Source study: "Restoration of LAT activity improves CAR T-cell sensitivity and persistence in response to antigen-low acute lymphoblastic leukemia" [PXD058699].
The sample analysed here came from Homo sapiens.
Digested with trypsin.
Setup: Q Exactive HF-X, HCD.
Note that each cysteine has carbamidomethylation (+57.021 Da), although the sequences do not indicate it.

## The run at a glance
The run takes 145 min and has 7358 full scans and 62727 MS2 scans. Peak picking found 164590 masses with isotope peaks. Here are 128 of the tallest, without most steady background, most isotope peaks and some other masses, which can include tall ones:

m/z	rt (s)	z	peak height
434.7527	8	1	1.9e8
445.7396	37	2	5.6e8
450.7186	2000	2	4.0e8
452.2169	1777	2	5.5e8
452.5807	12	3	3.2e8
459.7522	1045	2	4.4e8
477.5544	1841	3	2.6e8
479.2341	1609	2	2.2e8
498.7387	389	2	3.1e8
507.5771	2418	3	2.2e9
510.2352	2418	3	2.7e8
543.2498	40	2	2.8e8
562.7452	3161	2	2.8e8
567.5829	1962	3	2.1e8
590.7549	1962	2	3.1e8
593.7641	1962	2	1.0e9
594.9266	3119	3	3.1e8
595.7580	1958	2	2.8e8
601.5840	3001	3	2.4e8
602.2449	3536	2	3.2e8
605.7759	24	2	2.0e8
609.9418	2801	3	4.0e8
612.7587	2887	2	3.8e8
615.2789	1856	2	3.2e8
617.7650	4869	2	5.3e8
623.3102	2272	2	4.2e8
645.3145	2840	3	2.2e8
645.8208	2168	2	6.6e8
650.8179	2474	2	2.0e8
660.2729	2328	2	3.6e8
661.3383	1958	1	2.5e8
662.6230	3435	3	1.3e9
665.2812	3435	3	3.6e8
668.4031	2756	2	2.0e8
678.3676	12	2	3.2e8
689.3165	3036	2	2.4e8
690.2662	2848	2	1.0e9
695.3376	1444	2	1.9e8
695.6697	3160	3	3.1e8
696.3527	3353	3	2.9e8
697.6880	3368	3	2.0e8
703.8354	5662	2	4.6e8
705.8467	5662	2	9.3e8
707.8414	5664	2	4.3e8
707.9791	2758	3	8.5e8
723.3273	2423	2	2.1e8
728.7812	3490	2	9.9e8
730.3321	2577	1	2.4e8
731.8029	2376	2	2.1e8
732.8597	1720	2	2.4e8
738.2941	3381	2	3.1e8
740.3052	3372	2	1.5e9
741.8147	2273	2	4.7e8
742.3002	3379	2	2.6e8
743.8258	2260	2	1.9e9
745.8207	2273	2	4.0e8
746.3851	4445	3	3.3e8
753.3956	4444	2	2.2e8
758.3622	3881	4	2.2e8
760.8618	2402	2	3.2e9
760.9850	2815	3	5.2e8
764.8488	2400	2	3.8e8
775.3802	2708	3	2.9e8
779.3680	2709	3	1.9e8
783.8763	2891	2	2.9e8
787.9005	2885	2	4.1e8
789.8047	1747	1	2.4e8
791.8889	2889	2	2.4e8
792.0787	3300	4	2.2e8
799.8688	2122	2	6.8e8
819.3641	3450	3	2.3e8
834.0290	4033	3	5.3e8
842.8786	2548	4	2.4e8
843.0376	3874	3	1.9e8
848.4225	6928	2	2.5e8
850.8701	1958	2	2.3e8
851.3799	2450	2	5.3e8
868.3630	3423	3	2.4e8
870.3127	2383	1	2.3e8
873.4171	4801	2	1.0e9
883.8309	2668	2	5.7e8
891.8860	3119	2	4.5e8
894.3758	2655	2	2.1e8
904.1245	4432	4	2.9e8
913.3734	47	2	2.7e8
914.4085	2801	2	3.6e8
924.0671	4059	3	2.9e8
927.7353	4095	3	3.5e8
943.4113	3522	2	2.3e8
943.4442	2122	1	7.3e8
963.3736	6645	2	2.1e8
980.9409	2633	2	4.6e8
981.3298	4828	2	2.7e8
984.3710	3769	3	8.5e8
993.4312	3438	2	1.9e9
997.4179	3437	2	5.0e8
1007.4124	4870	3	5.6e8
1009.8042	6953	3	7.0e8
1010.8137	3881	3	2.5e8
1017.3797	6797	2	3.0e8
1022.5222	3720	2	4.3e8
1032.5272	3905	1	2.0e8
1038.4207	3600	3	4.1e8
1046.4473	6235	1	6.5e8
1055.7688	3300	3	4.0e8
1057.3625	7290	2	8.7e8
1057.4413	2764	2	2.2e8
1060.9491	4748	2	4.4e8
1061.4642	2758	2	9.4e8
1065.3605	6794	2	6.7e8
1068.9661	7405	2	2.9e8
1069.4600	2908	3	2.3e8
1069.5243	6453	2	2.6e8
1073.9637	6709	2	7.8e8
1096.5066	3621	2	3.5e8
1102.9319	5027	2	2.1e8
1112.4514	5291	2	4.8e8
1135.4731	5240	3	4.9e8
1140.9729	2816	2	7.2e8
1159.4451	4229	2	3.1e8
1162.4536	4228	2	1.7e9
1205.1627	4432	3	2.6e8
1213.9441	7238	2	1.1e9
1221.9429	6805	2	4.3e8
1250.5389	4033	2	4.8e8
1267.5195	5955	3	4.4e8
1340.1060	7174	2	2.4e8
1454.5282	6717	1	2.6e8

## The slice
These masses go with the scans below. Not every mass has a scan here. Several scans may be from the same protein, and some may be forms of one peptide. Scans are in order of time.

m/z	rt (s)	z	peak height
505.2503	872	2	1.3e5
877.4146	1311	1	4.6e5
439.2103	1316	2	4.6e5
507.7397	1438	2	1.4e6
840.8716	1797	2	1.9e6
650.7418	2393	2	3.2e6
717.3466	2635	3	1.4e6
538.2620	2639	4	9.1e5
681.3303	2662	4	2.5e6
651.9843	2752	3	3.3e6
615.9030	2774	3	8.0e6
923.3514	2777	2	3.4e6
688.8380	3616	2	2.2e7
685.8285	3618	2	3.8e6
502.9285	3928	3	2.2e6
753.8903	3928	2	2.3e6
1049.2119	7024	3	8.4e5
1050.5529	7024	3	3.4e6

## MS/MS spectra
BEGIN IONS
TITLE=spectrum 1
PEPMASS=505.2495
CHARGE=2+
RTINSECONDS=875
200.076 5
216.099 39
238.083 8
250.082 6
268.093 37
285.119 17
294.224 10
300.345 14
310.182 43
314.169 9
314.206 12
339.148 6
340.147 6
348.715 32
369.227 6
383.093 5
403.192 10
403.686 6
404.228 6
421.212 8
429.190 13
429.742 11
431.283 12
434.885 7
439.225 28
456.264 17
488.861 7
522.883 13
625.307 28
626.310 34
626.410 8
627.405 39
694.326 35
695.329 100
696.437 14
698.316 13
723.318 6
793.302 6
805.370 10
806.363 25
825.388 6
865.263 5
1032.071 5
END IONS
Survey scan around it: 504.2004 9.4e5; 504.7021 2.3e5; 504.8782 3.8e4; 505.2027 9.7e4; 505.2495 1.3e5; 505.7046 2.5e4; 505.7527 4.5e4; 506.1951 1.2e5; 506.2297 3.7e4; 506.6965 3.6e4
Rank 1: SQS(+79.97)PVHLR(+6.02)
P(correct): 0.98
Alternative assignments: -
Protein: Msx2-interacting protein (SPEN, Q96T58)
Peak labels: [(294.224, "y2 +LR(+6.02)"), (431.283, "y3 +H"), (627.405, "y5 +PV"), (314.206, "y5^2+"), (216.099, "b2 +SQ"), (383.093, "b3 +S(+79.97)"), (348.715, "y6-98^2+"), (285.119, "b3-98"), (456.264, "precursor-98^2+")]

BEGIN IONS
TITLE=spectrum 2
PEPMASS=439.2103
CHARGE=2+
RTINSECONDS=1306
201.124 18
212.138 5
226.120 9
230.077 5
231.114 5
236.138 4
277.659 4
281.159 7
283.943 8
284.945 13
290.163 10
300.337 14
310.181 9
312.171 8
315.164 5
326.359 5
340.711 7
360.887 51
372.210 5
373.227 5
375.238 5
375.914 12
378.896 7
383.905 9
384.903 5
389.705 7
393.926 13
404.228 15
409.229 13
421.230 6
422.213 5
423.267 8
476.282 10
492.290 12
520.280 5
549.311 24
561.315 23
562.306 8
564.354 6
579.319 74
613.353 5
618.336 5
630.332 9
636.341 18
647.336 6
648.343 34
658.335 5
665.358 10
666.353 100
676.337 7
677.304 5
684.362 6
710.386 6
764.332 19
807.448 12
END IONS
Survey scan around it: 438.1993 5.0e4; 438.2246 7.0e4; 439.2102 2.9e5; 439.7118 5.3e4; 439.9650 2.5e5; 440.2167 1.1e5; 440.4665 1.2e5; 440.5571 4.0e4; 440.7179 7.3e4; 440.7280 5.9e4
Rank 1: LSSS(+79.97)LER(+6.02)
P(correct): 0.85
Alternative assignments: LSS(+79.97)SLER(+6.02) (prob. 0.10)
The doubt is over which residue is modified.
Protein: Msx2-interacting protein (SPEN, Q96T58)
Peak labels under the best match: [(310.181, "y2 +ER(+6.02)"), (423.267, "y3 +L"), (677.304, "y5 +SS(+79.97)"), (764.332, "y6 +S"), (201.124, "b2 +LS"), (492.290, "y4-98"), (579.319, "y5-98"), (290.163, "y5-98^2+"), (666.353, "y6-98")]

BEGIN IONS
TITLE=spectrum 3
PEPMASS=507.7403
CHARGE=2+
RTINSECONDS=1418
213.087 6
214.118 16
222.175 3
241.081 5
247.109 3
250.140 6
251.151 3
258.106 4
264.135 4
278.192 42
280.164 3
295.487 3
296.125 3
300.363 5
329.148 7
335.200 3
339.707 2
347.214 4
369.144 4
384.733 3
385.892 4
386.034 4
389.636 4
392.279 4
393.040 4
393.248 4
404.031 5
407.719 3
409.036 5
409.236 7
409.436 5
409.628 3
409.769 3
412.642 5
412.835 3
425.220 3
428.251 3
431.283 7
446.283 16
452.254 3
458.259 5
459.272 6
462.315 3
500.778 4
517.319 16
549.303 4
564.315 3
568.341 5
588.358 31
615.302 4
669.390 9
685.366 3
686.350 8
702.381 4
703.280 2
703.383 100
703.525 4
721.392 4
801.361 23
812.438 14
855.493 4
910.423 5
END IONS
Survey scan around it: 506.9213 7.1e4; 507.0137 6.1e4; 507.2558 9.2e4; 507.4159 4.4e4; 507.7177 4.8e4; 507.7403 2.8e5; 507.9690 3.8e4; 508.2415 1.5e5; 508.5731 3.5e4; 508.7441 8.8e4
Rank 1: NVDAAVS(+79.97)PR(+6.02)
P(correct): 0.99
Alternative assignments: -
Protein: Msx2-interacting protein (SPEN, Q96T58)
Peak labels: [(278.192, "y2 +PR(+6.02)"), (615.302, "y5 +AVS(+79.97)"), (801.361, "y7 +DA"), (214.118, "b2 +NV"), (329.148, "b3 +D"), (347.214, "y3-98"), (446.283, "y4-98"), (517.319, "y5-98"), (588.358, "y6-98"), (703.383, "y7-98")]

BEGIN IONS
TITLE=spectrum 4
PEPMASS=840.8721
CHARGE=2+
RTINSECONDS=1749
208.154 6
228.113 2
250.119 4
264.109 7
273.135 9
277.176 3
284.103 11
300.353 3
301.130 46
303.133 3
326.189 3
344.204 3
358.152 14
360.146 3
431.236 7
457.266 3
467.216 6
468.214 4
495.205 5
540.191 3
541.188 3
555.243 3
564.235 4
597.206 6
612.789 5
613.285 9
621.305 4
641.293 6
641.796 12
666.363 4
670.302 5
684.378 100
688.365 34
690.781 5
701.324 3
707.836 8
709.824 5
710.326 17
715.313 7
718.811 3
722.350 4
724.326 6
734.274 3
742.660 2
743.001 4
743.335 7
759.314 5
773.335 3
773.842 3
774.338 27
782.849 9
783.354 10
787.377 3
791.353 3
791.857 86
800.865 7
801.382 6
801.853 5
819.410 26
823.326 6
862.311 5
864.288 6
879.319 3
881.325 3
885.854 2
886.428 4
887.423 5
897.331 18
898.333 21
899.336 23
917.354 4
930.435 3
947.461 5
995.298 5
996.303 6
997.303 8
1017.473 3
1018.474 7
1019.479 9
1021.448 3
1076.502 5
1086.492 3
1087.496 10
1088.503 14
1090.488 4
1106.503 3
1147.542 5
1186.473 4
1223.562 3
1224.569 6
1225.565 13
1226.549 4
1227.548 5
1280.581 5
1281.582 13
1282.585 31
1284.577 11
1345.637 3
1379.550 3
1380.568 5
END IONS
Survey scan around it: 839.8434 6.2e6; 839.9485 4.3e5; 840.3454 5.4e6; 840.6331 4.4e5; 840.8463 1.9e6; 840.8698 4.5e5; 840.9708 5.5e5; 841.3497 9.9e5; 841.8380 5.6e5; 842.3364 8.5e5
Rank 1: APS(+79.97)PTAEQPPGGGDSAR(+6.02)
P(correct): 0.70
Alternative assignments: something unlisted (prob. 0.30)
Protein: NGFI-A-binding protein 2 (NAB2, Q15742), if the peptide is right
Peak labels: [(722.350, "y8"), (819.410, "y9 +P"), (947.461, "y10 +Q"), (1076.502, "y11 +E"), (1147.542, "y12 +A"), (1345.637, "y14 +PT"), (734.274, "b7"), (930.435, "y10-17"), (707.836, "y15-98^2+")]

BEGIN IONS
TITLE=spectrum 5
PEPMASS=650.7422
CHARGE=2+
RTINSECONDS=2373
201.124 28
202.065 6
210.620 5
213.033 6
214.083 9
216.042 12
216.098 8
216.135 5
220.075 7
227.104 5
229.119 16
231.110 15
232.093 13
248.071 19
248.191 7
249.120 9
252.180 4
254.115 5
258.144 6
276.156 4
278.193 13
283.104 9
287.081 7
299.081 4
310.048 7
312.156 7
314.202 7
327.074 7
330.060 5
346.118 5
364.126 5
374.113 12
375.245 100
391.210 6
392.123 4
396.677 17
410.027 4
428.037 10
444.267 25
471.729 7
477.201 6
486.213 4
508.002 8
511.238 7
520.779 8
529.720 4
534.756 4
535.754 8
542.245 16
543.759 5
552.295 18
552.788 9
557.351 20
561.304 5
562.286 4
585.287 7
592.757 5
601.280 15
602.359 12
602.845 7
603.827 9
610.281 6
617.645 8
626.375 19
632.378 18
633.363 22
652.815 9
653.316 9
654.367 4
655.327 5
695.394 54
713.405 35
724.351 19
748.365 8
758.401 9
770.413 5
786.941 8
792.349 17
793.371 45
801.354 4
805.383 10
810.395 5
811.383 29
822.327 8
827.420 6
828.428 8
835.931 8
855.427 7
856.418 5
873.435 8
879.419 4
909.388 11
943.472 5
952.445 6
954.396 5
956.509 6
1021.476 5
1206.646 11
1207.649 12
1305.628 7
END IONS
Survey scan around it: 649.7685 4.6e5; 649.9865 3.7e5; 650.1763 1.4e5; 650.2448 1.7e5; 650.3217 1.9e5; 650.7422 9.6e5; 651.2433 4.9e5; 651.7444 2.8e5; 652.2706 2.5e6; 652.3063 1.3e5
Rank 1: SGSCSS(+79.97)LS(+79.97)PPR(+6.02)
P(correct): 0.98
Alternative assignments: -
Protein: Msx2-interacting protein (SPEN, Q96T58)
Peak labels: [(278.193, "y2 +PR(+6.02)"), (375.245, "y3 +P"), (542.245, "y4 +S(+79.97)"), (655.327, "y5 +L"), (822.327, "y6 +S(+79.97)"), (232.093, "b3 +SGS"), (392.123, "b4 +C"), (444.267, "y4-98"), (557.351, "y5-98"), (724.351, "y6-98"), (811.383, "y7-98"), (486.213, "y8-98^2+"), (529.720, "y9-98^2+"), (214.083, "b3-18"), (374.113, "b4-18"), (364.126, "a4")]

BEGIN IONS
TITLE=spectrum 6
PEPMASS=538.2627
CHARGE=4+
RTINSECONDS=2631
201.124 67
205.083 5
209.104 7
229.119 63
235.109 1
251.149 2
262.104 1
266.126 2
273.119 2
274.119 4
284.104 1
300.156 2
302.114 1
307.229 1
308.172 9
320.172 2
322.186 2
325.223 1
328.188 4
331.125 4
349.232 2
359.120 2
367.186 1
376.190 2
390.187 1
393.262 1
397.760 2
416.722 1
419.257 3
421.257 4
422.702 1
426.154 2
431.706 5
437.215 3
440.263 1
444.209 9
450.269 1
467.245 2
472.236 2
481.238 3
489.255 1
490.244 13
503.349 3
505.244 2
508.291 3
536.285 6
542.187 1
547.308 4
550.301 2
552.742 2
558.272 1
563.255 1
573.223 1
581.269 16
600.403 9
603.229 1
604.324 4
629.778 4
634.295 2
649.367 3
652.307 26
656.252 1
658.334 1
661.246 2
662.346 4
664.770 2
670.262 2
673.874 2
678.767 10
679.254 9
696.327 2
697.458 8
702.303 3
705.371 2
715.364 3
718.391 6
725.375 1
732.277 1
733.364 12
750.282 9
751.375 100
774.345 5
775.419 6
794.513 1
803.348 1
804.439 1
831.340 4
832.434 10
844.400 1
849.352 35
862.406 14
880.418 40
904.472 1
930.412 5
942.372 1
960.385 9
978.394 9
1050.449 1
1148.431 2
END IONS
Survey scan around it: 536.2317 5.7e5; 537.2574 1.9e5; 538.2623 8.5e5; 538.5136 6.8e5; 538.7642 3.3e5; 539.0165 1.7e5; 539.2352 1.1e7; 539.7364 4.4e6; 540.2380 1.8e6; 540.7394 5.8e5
Rank 1: AHGCFQDGR(+6.02)S(+79.97)PGPPPPVGVK(+4.03)
P(correct): 0.90
Alternative assignments: -
Protein: Probable E3 ubiquitin-protein ligase IRF2BPL (IRF2BPL, Q9H1B7)
Peak labels: [(307.229, "y3 +GVK(+4.03)"), (503.349, "y5 +PV"), (600.403, "y6 +P"), (697.458, "y7 +P"), (349.232, "y7^2+"), (794.513, "y8 +P"), (397.760, "y8^2+"), (725.375, "y14^2+"), (209.104, "b2 +AH"), (266.126, "b3 +G"), (426.154, "b4 +C"), (573.223, "b5 +F"), (678.767, "b12^2+"), (552.742, "b10-98^2+"), (629.778, "b12-98^2+"), (670.262, "b12-17^2+")]

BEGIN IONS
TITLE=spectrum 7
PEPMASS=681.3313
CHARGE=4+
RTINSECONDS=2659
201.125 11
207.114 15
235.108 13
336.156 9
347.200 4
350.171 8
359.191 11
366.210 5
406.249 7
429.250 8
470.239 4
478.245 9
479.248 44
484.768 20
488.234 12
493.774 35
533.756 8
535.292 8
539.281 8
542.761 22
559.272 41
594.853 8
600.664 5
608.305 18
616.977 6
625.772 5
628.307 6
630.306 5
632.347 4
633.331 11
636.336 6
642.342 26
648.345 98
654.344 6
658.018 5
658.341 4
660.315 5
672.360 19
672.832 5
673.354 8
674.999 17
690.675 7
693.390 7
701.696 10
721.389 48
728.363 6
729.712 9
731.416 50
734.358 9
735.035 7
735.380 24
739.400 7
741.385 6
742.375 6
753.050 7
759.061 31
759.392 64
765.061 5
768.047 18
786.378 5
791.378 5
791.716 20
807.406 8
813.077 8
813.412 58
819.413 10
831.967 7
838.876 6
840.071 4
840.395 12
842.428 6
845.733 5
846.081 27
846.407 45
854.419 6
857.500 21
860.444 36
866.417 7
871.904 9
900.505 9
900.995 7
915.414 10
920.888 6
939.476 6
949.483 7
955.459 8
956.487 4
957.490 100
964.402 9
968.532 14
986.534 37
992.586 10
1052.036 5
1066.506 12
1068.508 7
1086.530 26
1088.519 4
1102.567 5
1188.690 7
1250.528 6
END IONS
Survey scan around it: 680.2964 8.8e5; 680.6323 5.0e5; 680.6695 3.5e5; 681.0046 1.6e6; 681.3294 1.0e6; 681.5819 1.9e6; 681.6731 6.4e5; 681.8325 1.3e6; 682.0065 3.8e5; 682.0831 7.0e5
Rank 1: SVYATMGDHENR(+6.02)S(+79.97)PVK(+4.03)EPVEQPR(+6.02)
P(correct): 0.99
Alternative assignments: -
Protein: Msx2-interacting protein (SPEN, Q96T58)
Peak labels: [(406.249, "y3 +QPR(+6.02)"), (535.292, "y4 +E"), (731.416, "y6 +PV"), (366.210, "y6^2+"), (860.444, "y7 +E"), (992.586, "y8 +K(+4.03)"), (1188.690, "y10 +PV"), (594.853, "y10^2+"), (949.483, "y15^2+"), (633.331, "y15^3+"), (690.675, "y17^3+ +GD"), (734.358, "y18^3+ +M"), (768.047, "y19^3+ +T"), (791.716, "y20^3+ +A"), (846.081, "y21^3+ +Y"), (350.171, "b3 +SVY"), (831.967, "y14-98^2+"), (900.505, "y15-98^2+"), (986.534, "y17-98^2+"), (1052.036, "y18-98^2+"), (1102.567, "y19-98^2+"), (336.156, "internal YAT")]

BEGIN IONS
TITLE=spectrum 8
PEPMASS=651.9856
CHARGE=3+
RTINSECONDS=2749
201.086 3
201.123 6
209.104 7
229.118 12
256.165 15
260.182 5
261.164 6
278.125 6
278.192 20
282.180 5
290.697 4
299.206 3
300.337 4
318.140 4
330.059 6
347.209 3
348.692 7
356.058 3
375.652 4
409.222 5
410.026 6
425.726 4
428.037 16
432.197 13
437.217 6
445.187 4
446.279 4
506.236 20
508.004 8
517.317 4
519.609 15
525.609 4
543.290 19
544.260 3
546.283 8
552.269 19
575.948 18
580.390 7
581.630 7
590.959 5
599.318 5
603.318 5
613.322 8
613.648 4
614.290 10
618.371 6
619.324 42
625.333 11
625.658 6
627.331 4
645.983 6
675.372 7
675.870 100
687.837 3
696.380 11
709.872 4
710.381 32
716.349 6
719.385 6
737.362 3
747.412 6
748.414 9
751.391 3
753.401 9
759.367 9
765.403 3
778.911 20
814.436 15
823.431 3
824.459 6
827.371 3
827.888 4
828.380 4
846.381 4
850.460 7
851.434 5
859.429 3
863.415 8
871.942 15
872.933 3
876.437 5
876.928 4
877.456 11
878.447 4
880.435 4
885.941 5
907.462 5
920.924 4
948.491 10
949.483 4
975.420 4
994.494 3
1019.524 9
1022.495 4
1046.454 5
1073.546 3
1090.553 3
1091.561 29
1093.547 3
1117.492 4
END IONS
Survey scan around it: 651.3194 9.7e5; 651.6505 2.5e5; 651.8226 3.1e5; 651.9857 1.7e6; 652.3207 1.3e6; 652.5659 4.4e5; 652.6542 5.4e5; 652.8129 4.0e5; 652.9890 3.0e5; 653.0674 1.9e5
Rank 1: LDAHS(+79.97)PR(+6.02)PSGPGPSSFPR(+6.02)
P(correct): 0.99
Alternative assignments: -
Protein: Msx2-interacting protein (SPEN, Q96T58)
Peak labels: [(278.192, "y2 +PR(+6.02)"), (599.318, "y5 +SSF"), (696.380, "y6 +P"), (348.692, "y6^2+"), (753.401, "y7 +G"), (850.460, "y8 +P"), (425.726, "y8^2+"), (907.462, "y9 +G"), (994.494, "y10 +S"), (1091.561, "y11 +P"), (546.283, "y11^2+"), (627.331, "y12^2+ +R(+6.02)"), (675.870, "y13^2+ +P"), (759.367, "y14^2+ +S(+79.97)"), (827.888, "y15^2+ +H"), (552.269, "y15^3+"), (863.415, "y16^2+ +A"), (575.948, "y16^3+"), (920.924, "y17^2+ +D"), (614.290, "y17^3+"), (229.118, "b2 +LD"), (437.217, "b4 +AH"), (432.197, "b7^2+ +S(+79.97)PR(+6.02)"), (260.182, "y2-18"), (261.164, "y2-17"), (1073.546, "y11-18"), (710.381, "y14-98^2+"), (778.911, "y15-98^2+"), (814.436, "y16-98^2+"), (871.942, "y17-98^2+"), (506.236, "b5-98"), (765.403, "b7-98"), (949.483, "b9-98"), (716.349, "b15-98^2+"), (201.123, "a2"), (409.222, "a4"), (619.324, "precursor-98^3+"), (645.983, "precursor-18^3+"), (209.104, "internal AH")]

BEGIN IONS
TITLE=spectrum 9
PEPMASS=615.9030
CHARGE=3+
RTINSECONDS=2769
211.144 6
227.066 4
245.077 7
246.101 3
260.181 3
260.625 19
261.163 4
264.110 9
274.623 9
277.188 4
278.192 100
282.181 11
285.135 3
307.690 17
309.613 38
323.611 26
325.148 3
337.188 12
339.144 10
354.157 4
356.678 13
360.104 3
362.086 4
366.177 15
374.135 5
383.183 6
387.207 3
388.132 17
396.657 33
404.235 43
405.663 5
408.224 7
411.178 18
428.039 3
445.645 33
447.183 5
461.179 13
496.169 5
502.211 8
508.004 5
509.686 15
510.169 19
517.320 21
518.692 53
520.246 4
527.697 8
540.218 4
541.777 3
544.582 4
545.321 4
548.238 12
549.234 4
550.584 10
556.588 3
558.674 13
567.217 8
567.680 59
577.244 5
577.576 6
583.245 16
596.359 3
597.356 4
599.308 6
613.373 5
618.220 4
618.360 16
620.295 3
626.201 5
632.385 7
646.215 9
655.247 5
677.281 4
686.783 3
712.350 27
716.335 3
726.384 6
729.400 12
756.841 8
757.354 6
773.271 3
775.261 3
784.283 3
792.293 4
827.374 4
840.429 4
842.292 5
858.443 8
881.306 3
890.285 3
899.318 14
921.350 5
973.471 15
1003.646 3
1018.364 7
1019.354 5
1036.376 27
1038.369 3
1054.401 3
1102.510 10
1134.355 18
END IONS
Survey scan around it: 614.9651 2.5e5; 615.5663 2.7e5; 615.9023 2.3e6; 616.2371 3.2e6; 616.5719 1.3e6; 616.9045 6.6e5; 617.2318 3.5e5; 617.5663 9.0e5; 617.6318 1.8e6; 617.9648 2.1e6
Rank 1: HGS(+79.97)FHEDEDPIGS(+79.97)PR(+6.02)
P(correct): 0.99
Alternative assignments: -
Protein: Msx2-interacting protein (SPEN, Q96T58)
Peak labels: [(278.192, "y2 +PR(+6.02)"), (502.211, "y4 +GS(+79.97)"), (712.350, "y6 +PI"), (356.678, "y6^2+"), (827.374, "y7 +D"), (362.086, "b3 +HGS(+79.97)"), (646.215, "b5 +FH"), (323.611, "b5^2+"), (775.261, "b6 +E"), (388.132, "b6^2+"), (890.285, "b7 +D"), (445.645, "b7^2+"), (510.169, "b8^2+ +E"), (1134.355, "b9 +D"), (567.680, "b9^2+"), (260.181, "y2-18"), (261.163, "y2-17"), (404.235, "y4-98"), (517.320, "y5-98"), (307.690, "y6-98^2+"), (729.400, "y7-98"), (858.443, "y8-98"), (973.471, "y9-98"), (1102.510, "y10-98"), (620.295, "y11-98^2+"), (264.110, "b3-98"), (411.178, "b4-98"), (548.238, "b5-98"), (274.623, "b5-98^2+"), (677.281, "b6-98"), (339.144, "b6-98^2+"), (396.657, "b7-98^2+"), (921.350, "b8-98"), (461.179, "b8-98^2+"), (1036.376, "b9-98"), (518.692, "b9-98^2+"), (558.674, "b9-18^2+"), (567.217, "b10-98^2+"), (618.220, "a5"), (583.245, "precursor-98^3+"), (211.144, "internal PI"), (227.066, "internal ED-18"), (245.077, "internal ED"), (285.135, "internal FH"), (360.104, "internal DED")]

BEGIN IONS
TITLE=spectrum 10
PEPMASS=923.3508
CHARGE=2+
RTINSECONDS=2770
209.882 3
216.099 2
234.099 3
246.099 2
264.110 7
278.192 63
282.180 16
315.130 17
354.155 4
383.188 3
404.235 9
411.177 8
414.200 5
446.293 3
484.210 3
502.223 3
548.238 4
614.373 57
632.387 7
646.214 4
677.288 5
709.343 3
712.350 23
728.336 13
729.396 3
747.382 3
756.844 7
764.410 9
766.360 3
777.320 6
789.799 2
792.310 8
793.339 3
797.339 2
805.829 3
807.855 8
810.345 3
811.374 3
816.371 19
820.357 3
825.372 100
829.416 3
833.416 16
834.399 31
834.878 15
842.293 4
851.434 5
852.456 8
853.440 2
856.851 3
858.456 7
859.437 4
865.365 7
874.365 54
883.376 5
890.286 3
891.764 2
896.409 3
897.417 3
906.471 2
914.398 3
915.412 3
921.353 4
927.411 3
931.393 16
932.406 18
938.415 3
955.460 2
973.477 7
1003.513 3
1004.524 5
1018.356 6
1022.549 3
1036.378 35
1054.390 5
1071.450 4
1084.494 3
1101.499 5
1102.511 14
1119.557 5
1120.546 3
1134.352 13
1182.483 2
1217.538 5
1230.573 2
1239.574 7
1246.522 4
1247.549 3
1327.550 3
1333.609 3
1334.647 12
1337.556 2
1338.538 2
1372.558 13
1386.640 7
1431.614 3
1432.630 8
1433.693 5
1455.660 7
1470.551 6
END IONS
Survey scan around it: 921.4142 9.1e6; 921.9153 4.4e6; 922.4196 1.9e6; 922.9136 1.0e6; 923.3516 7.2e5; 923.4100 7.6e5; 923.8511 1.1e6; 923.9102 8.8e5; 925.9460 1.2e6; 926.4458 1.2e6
The same neutral mass as scan 9, in a different charge state and at about the same time. The peaks in common include scan 9's b5, b7, b9, y2 and y6.
Rank 1: HGS(+79.97)FHEDEDPIGS(+79.97)PR(+6.02)
P(correct): 0.99
Alternative assignments: -
Protein: Msx2-interacting protein (SPEN, Q96T58)
Peak labels: [(278.192, "y2 +PR(+6.02)"), (712.350, "y6"), (1071.450, "y9 +DED"), (1337.556, "y11 +HE"), (646.214, "b5"), (890.286, "b7 +ED"), (1134.352, "b9 +ED"), (404.235, "y4-98"), (614.373, "y6-98"), (729.396, "y7-98"), (810.345, "y7-17"), (938.415, "y8-18"), (973.477, "y9-98"), (1102.511, "y10-98"), (1182.483, "y10-18"), (1239.574, "y11-98"), (1386.640, "y12-98"), (777.320, "y13-98^2+"), (805.829, "y14-98^2+"), (264.110, "b3-98"), (411.177, "b4-98"), (548.238, "b5-98"), (677.288, "b6-98"), (792.310, "b7-98"), (921.353, "b8-98"), (1036.378, "b9-98"), (1246.522, "b11-98"), (1470.551, "b13-98"), (874.365, "precursor-98^2+")]

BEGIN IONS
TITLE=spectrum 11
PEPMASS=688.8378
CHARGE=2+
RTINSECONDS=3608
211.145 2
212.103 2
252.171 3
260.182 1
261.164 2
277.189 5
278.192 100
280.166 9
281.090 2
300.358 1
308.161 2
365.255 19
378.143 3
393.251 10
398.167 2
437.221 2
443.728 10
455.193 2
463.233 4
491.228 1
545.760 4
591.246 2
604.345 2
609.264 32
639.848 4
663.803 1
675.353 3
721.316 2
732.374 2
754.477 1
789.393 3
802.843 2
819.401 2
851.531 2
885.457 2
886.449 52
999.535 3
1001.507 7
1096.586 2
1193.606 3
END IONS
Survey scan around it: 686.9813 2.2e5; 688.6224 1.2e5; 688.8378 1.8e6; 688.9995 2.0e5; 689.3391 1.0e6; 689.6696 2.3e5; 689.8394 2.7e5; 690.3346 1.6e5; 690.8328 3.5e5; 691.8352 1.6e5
Rank 1: LS(+79.97)PLPGGPGAGDPR(+6.02)
P(correct): 0.99
Alternative assignments: -
Protein: NGFI-A-binding protein 2 (NAB2, Q15742)
Peak labels: [(278.192, "y2 +PR(+6.02)"), (675.353, "y7"), (732.374, "y8 +G"), (789.393, "y9 +G"), (886.449, "y10 +P"), (443.728, "y10^2+"), (999.535, "y11 +L"), (1096.586, "y12 +P"), (281.090, "b2 +LS(+79.97)"), (378.143, "b3 +P"), (491.228, "b4 +L"), (260.182, "y2-18"), (261.164, "y2-17"), (280.166, "b3-98"), (393.251, "b4-98"), (604.345, "b7-98"), (1001.507, "b12-98"), (463.233, "a4"), (639.848, "precursor-98^2+"), (211.145, "internal PL"), (212.103, "internal PGG"), (398.167, "internal PGAGD")]

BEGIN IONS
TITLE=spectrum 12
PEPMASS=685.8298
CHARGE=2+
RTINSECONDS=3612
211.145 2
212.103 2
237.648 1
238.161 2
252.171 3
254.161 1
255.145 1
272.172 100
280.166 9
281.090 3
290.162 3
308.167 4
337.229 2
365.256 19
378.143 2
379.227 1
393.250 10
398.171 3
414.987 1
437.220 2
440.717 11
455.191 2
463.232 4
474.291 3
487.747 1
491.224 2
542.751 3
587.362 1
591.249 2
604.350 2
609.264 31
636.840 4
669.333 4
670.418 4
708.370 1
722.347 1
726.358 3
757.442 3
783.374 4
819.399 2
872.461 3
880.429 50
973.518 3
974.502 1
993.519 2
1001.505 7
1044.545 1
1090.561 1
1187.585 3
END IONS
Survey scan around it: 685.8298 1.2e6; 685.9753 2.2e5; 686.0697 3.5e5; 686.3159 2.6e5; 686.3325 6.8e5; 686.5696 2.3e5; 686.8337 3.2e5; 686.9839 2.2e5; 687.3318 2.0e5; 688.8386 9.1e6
Relative to scan 11, this peptide measures about 6.02 Da lighter. Shared peaks include that scan's b2, b3 and b4. Shifted by that mass: scan 11's y2 to 272.172, y7 to 669.333, y8 to 726.358, y9 to 783.374, y10 to 880.429.
Rank 1: LS(+79.97)PLPGGPGAGDPR
P(correct): 0.99
Alternative assignments: -
Protein: NGFI-A-binding protein 2 (NAB2, Q15742)
Peak labels: [(272.172, "y2 +PR"), (669.333, "y7"), (726.358, "y8 +G"), (783.374, "y9 +G"), (880.429, "y10 +P"), (440.717, "y10^2+"), (993.519, "y11 +L"), (1090.561, "y12 +P"), (281.090, "b2 +LS(+79.97)"), (378.143, "b3 +P"), (491.224, "b4 +L"), (254.161, "y2-18"), (255.145, "y2-17"), (280.166, "b3-98"), (393.250, "b4-98"), (604.350, "b7-98"), (1001.505, "b12-98"), (463.232, "a4"), (636.840, "precursor-98^2+"), (211.145, "internal PL"), (212.103, "internal PGG"), (398.171, "internal PGAGD")]

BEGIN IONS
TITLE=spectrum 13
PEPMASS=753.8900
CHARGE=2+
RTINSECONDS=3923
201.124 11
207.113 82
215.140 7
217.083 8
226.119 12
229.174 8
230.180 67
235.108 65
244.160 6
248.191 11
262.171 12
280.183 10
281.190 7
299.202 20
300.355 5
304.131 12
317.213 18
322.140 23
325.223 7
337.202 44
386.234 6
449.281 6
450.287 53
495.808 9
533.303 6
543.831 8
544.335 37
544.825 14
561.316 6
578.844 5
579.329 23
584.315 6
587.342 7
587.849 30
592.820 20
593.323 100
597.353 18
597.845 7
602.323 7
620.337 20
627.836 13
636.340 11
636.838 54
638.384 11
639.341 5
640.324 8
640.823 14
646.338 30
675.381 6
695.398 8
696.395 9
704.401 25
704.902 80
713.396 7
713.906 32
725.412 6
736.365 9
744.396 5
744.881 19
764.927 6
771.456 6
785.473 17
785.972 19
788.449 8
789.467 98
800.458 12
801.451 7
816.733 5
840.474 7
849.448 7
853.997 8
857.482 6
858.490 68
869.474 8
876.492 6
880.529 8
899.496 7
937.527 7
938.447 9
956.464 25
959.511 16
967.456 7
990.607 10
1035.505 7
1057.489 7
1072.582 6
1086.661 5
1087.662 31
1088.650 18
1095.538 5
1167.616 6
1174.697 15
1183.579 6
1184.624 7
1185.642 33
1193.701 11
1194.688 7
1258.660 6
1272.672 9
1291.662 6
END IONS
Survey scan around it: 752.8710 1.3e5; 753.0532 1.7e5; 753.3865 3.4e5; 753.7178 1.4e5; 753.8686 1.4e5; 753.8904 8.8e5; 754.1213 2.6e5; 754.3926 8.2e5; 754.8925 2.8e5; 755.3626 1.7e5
Rank 1: SFSPK(+4.03)S(+79.97)PLELGEK(+4.03)
P(correct): 0.99
Alternative assignments: -
Protein: NGFI-A-binding protein 2 (NAB2, Q15742)
Peak labels: [(280.183, "y2 +EK(+4.03)"), (337.202, "y3 +G"), (450.287, "y4 +L"), (579.329, "y5 +E"), (789.467, "y7 +PL"), (956.464, "y8 +S(+79.97)"), (1185.642, "y10 +PK(+4.03)"), (593.323, "y10^2+"), (1272.672, "y11 +S"), (636.838, "y11^2+"), (235.108, "b2 +SF"), (322.140, "b3 +S"), (1057.489, "b9"), (262.171, "y2-18"), (561.316, "y5-18"), (675.381, "y6-17"), (771.456, "y7-18"), (386.234, "y7-18^2+"), (858.490, "y8-98"), (938.447, "y8-18"), (990.607, "y9-98"), (495.808, "y9-98^2+"), (1087.662, "y10-98"), (544.335, "y10-98^2+"), (584.315, "y10-18^2+"), (1174.697, "y11-98"), (587.849, "y11-98^2+"), (627.836, "y11-18^2+"), (304.131, "b3-18"), (533.303, "b5-18"), (620.337, "b6-98"), (959.511, "b9-98"), (1258.660, "b12-98"), (207.113, "a2"), (704.902, "precursor-98^2+"), (744.881, "precursor-18^2+"), (230.180, "internal PK(+4.03)"), (299.202, "internal SPK(+4.03)-18"), (317.213, "internal SPK(+4.03)")]

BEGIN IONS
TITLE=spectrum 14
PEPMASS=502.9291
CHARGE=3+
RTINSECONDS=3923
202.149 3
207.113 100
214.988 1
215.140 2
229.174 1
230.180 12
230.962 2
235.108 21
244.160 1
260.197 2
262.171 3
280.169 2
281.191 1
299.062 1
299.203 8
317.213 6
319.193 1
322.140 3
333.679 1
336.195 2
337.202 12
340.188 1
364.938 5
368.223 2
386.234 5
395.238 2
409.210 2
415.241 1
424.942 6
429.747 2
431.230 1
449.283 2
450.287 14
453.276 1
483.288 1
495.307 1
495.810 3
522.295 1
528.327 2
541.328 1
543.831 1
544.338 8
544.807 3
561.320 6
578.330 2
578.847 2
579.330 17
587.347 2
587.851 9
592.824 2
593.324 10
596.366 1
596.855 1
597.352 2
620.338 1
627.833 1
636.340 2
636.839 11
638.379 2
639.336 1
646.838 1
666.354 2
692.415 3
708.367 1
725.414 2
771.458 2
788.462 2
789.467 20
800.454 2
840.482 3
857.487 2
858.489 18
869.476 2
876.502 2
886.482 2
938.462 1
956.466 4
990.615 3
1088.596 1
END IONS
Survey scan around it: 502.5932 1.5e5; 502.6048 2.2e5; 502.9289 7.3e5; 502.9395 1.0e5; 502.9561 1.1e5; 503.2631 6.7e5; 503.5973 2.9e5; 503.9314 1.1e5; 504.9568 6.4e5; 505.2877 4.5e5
The same neutral mass as scan 13, at another charge and at about the same time. The peaks in common include that scan's b3, y3, y4, y5, y7, y8, y10^2+ and y11^2+.
Rank 1: SFSPK(+4.03)S(+79.97)PLELGEK(+4.03)
P(correct): 0.99
Alternative assignments: -
Protein: NGFI-A-binding protein 2 (NAB2, Q15742)
Peak labels: [(337.202, "y3 +GEK(+4.03)"), (450.287, "y4 +L"), (579.330, "y5 +E"), (692.415, "y6 +L"), (789.467, "y7 +P"), (395.238, "y7^2+"), (956.466, "y8 +S(+79.97)"), (1088.596, "y9 +K(+4.03)"), (593.324, "y10^2+ +P"), (636.839, "y11^2+ +S"), (235.108, "b2 +SF"), (322.140, "b3 +S"), (262.171, "y2-18"), (319.193, "y3-18"), (561.320, "y5-18"), (771.458, "y7-18"), (386.234, "y7-18^2+"), (858.489, "y8-98"), (938.462, "y8-18"), (429.747, "y8-98^2+"), (990.615, "y9-98"), (495.810, "y9-98^2+"), (544.338, "y10-98^2+"), (587.851, "y11-98^2+"), (627.833, "y11-18^2+"), (620.338, "b6-98"), (207.113, "a2"), (230.180, "internal PK(+4.03)"), (299.203, "internal SPK(+4.03)-18"), (317.213, "internal SPK(+4.03)"), (340.188, "internal PLE"), (639.336, "internal PLELGE")]

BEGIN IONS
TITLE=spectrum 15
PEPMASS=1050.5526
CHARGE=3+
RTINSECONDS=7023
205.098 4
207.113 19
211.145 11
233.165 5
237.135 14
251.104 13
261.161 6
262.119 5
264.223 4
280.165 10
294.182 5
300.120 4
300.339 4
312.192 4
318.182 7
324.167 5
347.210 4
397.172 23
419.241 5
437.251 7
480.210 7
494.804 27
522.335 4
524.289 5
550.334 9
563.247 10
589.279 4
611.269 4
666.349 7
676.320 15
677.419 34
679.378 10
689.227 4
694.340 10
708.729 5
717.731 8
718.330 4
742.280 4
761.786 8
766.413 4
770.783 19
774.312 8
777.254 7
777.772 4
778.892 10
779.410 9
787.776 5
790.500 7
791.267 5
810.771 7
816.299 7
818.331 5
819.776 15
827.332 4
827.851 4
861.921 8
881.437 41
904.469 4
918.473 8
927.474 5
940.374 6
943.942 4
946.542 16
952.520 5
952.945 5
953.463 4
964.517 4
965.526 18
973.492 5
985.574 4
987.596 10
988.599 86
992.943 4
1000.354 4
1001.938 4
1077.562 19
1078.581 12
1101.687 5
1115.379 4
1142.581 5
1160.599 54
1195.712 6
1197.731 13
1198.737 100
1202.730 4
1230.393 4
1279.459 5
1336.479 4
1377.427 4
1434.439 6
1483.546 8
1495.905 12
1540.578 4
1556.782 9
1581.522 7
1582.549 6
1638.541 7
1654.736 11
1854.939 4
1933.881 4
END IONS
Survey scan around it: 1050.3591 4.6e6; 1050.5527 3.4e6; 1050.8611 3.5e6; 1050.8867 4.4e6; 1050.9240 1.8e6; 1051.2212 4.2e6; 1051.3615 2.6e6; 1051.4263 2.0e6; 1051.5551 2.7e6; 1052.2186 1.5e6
Rank 1: VHSIIESDPVT(+79.97)PPSDPSIPIPTLPSVTAAK(+4.03)
P(correct): 0.98
Alternative assignments: -
Protein: Msx2-interacting protein (SPEN, Q96T58)
Peak labels: [(677.419, "y7"), (790.500, "y8 +L"), (988.599, "y10 +PT"), (494.804, "y10^2+"), (1101.687, "y11 +I"), (1198.737, "y12 +P"), (1495.905, "y15 +PSI"), (946.542, "y19^2+"), (237.135, "b2 +VH"), (324.167, "b3 +S"), (437.251, "b4 +I"), (550.334, "b5 +I"), (679.378, "b6 +E"), (766.413, "b7 +S"), (881.437, "b8 +D"), (1077.562, "b10 +PV"), (1654.736, "b15"), (419.241, "b4-18"), (1160.599, "b11-98"), (778.892, "b15-98^2+"), (1933.881, "b18-18"), (927.474, "b18-98^2+"), (211.145, "internal IP"), (294.182, "internal IPT-18"), (300.120, "internal SDP"), (312.192, "internal IPT"), (397.172, "internal PPSD")]

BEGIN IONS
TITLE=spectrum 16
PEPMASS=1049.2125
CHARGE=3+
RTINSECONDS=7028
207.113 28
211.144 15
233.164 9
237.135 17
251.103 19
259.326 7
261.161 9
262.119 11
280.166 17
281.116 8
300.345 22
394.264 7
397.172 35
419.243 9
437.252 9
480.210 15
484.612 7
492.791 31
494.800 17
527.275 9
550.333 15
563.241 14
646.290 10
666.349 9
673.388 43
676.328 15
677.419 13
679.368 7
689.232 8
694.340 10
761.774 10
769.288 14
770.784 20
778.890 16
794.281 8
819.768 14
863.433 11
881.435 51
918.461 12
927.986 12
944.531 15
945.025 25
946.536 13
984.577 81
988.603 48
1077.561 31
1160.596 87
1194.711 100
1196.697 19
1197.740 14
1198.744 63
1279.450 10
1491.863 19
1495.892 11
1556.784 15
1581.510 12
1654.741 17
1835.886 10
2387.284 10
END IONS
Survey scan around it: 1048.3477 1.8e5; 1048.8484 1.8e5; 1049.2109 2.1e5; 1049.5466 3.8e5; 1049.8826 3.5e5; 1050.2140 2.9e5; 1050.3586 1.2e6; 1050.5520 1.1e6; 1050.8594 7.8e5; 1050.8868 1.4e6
Relative to scan 15, this peptide measures about 4.02 Da lighter. Recurring here: scan 15's b2, b4, b5, b8, b10 and b15. Moved by the same mass, divided by the ion's charge: scan 15's y7 to 673.388, y10 to 984.577, y10^2+ to 492.791, y12 to 1194.711, y15 to 1491.863.
Rank 1: VHSIIESDPVT(+79.97)PPSDPSIPIPTLPSVTAAK
P(correct): 0.90
Alternative assignments: -
Protein: Msx2-interacting protein (SPEN, Q96T58)
Peak labels: [(673.388, "y7"), (984.577, "y10 +PTL"), (492.791, "y10^2+"), (1194.711, "y12 +PI"), (1491.863, "y15 +PSI"), (944.531, "y19^2+"), (237.135, "b2 +VH"), (437.252, "b4 +SI"), (550.333, "b5 +I"), (881.435, "b8 +ESD"), (1077.561, "b10 +PV"), (1654.741, "b15"), (419.243, "b4-18"), (863.433, "b8-18"), (1160.596, "b11-98"), (1556.784, "b15-98"), (778.890, "b15-98^2+"), (211.144, "internal IP"), (397.172, "internal PPSD"), (945.025, "y19^2+ iso1")]

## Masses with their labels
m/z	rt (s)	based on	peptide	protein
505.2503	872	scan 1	SQS(+79.97)PVHLR(+6.02)	SPEN
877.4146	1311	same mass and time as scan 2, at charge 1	LSSS(+79.97)LER(+6.02) (site uncertain)	SPEN
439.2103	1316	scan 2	LSSS(+79.97)LER(+6.02) (site uncertain)	SPEN
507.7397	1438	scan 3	NVDAAVS(+79.97)PR(+6.02)	SPEN
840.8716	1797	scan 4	APS(+79.97)PTAEQPPGGGDSAR(+6.02) (uncertain)	NAB2, if the peptide is right
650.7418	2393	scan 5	SGSCSS(+79.97)LS(+79.97)PPR(+6.02)	SPEN
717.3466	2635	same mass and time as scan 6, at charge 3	AHGCFQDGR(+6.02)S(+79.97)PGPPPPVGVK(+4.03)	IRF2BPL
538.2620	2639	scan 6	AHGCFQDGR(+6.02)S(+79.97)PGPPPPVGVK(+4.03)	IRF2BPL
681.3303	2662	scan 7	SVYATMGDHENR(+6.02)S(+79.97)PVK(+4.03)EPVEQPR(+6.02)	SPEN
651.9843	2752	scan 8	LDAHS(+79.97)PR(+6.02)PSGPGPSSFPR(+6.02)	SPEN
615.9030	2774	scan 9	HGS(+79.97)FHEDEDPIGS(+79.97)PR(+6.02)	SPEN
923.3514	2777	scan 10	HGS(+79.97)FHEDEDPIGS(+79.97)PR(+6.02)	SPEN
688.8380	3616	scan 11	LS(+79.97)PLPGGPGAGDPR(+6.02)	NAB2
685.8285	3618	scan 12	LS(+79.97)PLPGGPGAGDPR	NAB2
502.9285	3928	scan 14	SFSPK(+4.03)S(+79.97)PLELGEK(+4.03)	NAB2
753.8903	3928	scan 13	SFSPK(+4.03)S(+79.97)PLELGEK(+4.03)	NAB2
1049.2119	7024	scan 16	VHSIIESDPVT(+79.97)PPSDPSIPIPTLPSVTAAK	SPEN
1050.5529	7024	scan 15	VHSIIESDPVT(+79.97)PPSDPSIPIPTLPSVTAAK(+4.03)	SPEN

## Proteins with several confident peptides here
- Scans 1, 2, 3, 5, 7, 8, 9, 10, 15 and 16: 8 peptides of Msx2-interacting protein (SPEN, Q96T58). These scans cover residues 725-732, 763-773, 1266-1280, 1422-1428, 1906-1928, 2095-2103, 2450-2479 and 3021-3038 of its 3664 residues.
- Scans 11, 12, 13 and 14: 2 peptides of NGFI-A-binding protein 2 (NAB2, Q15742). These scans cover residues 157-183 of its 525 residues. Scan 4 may belong here too.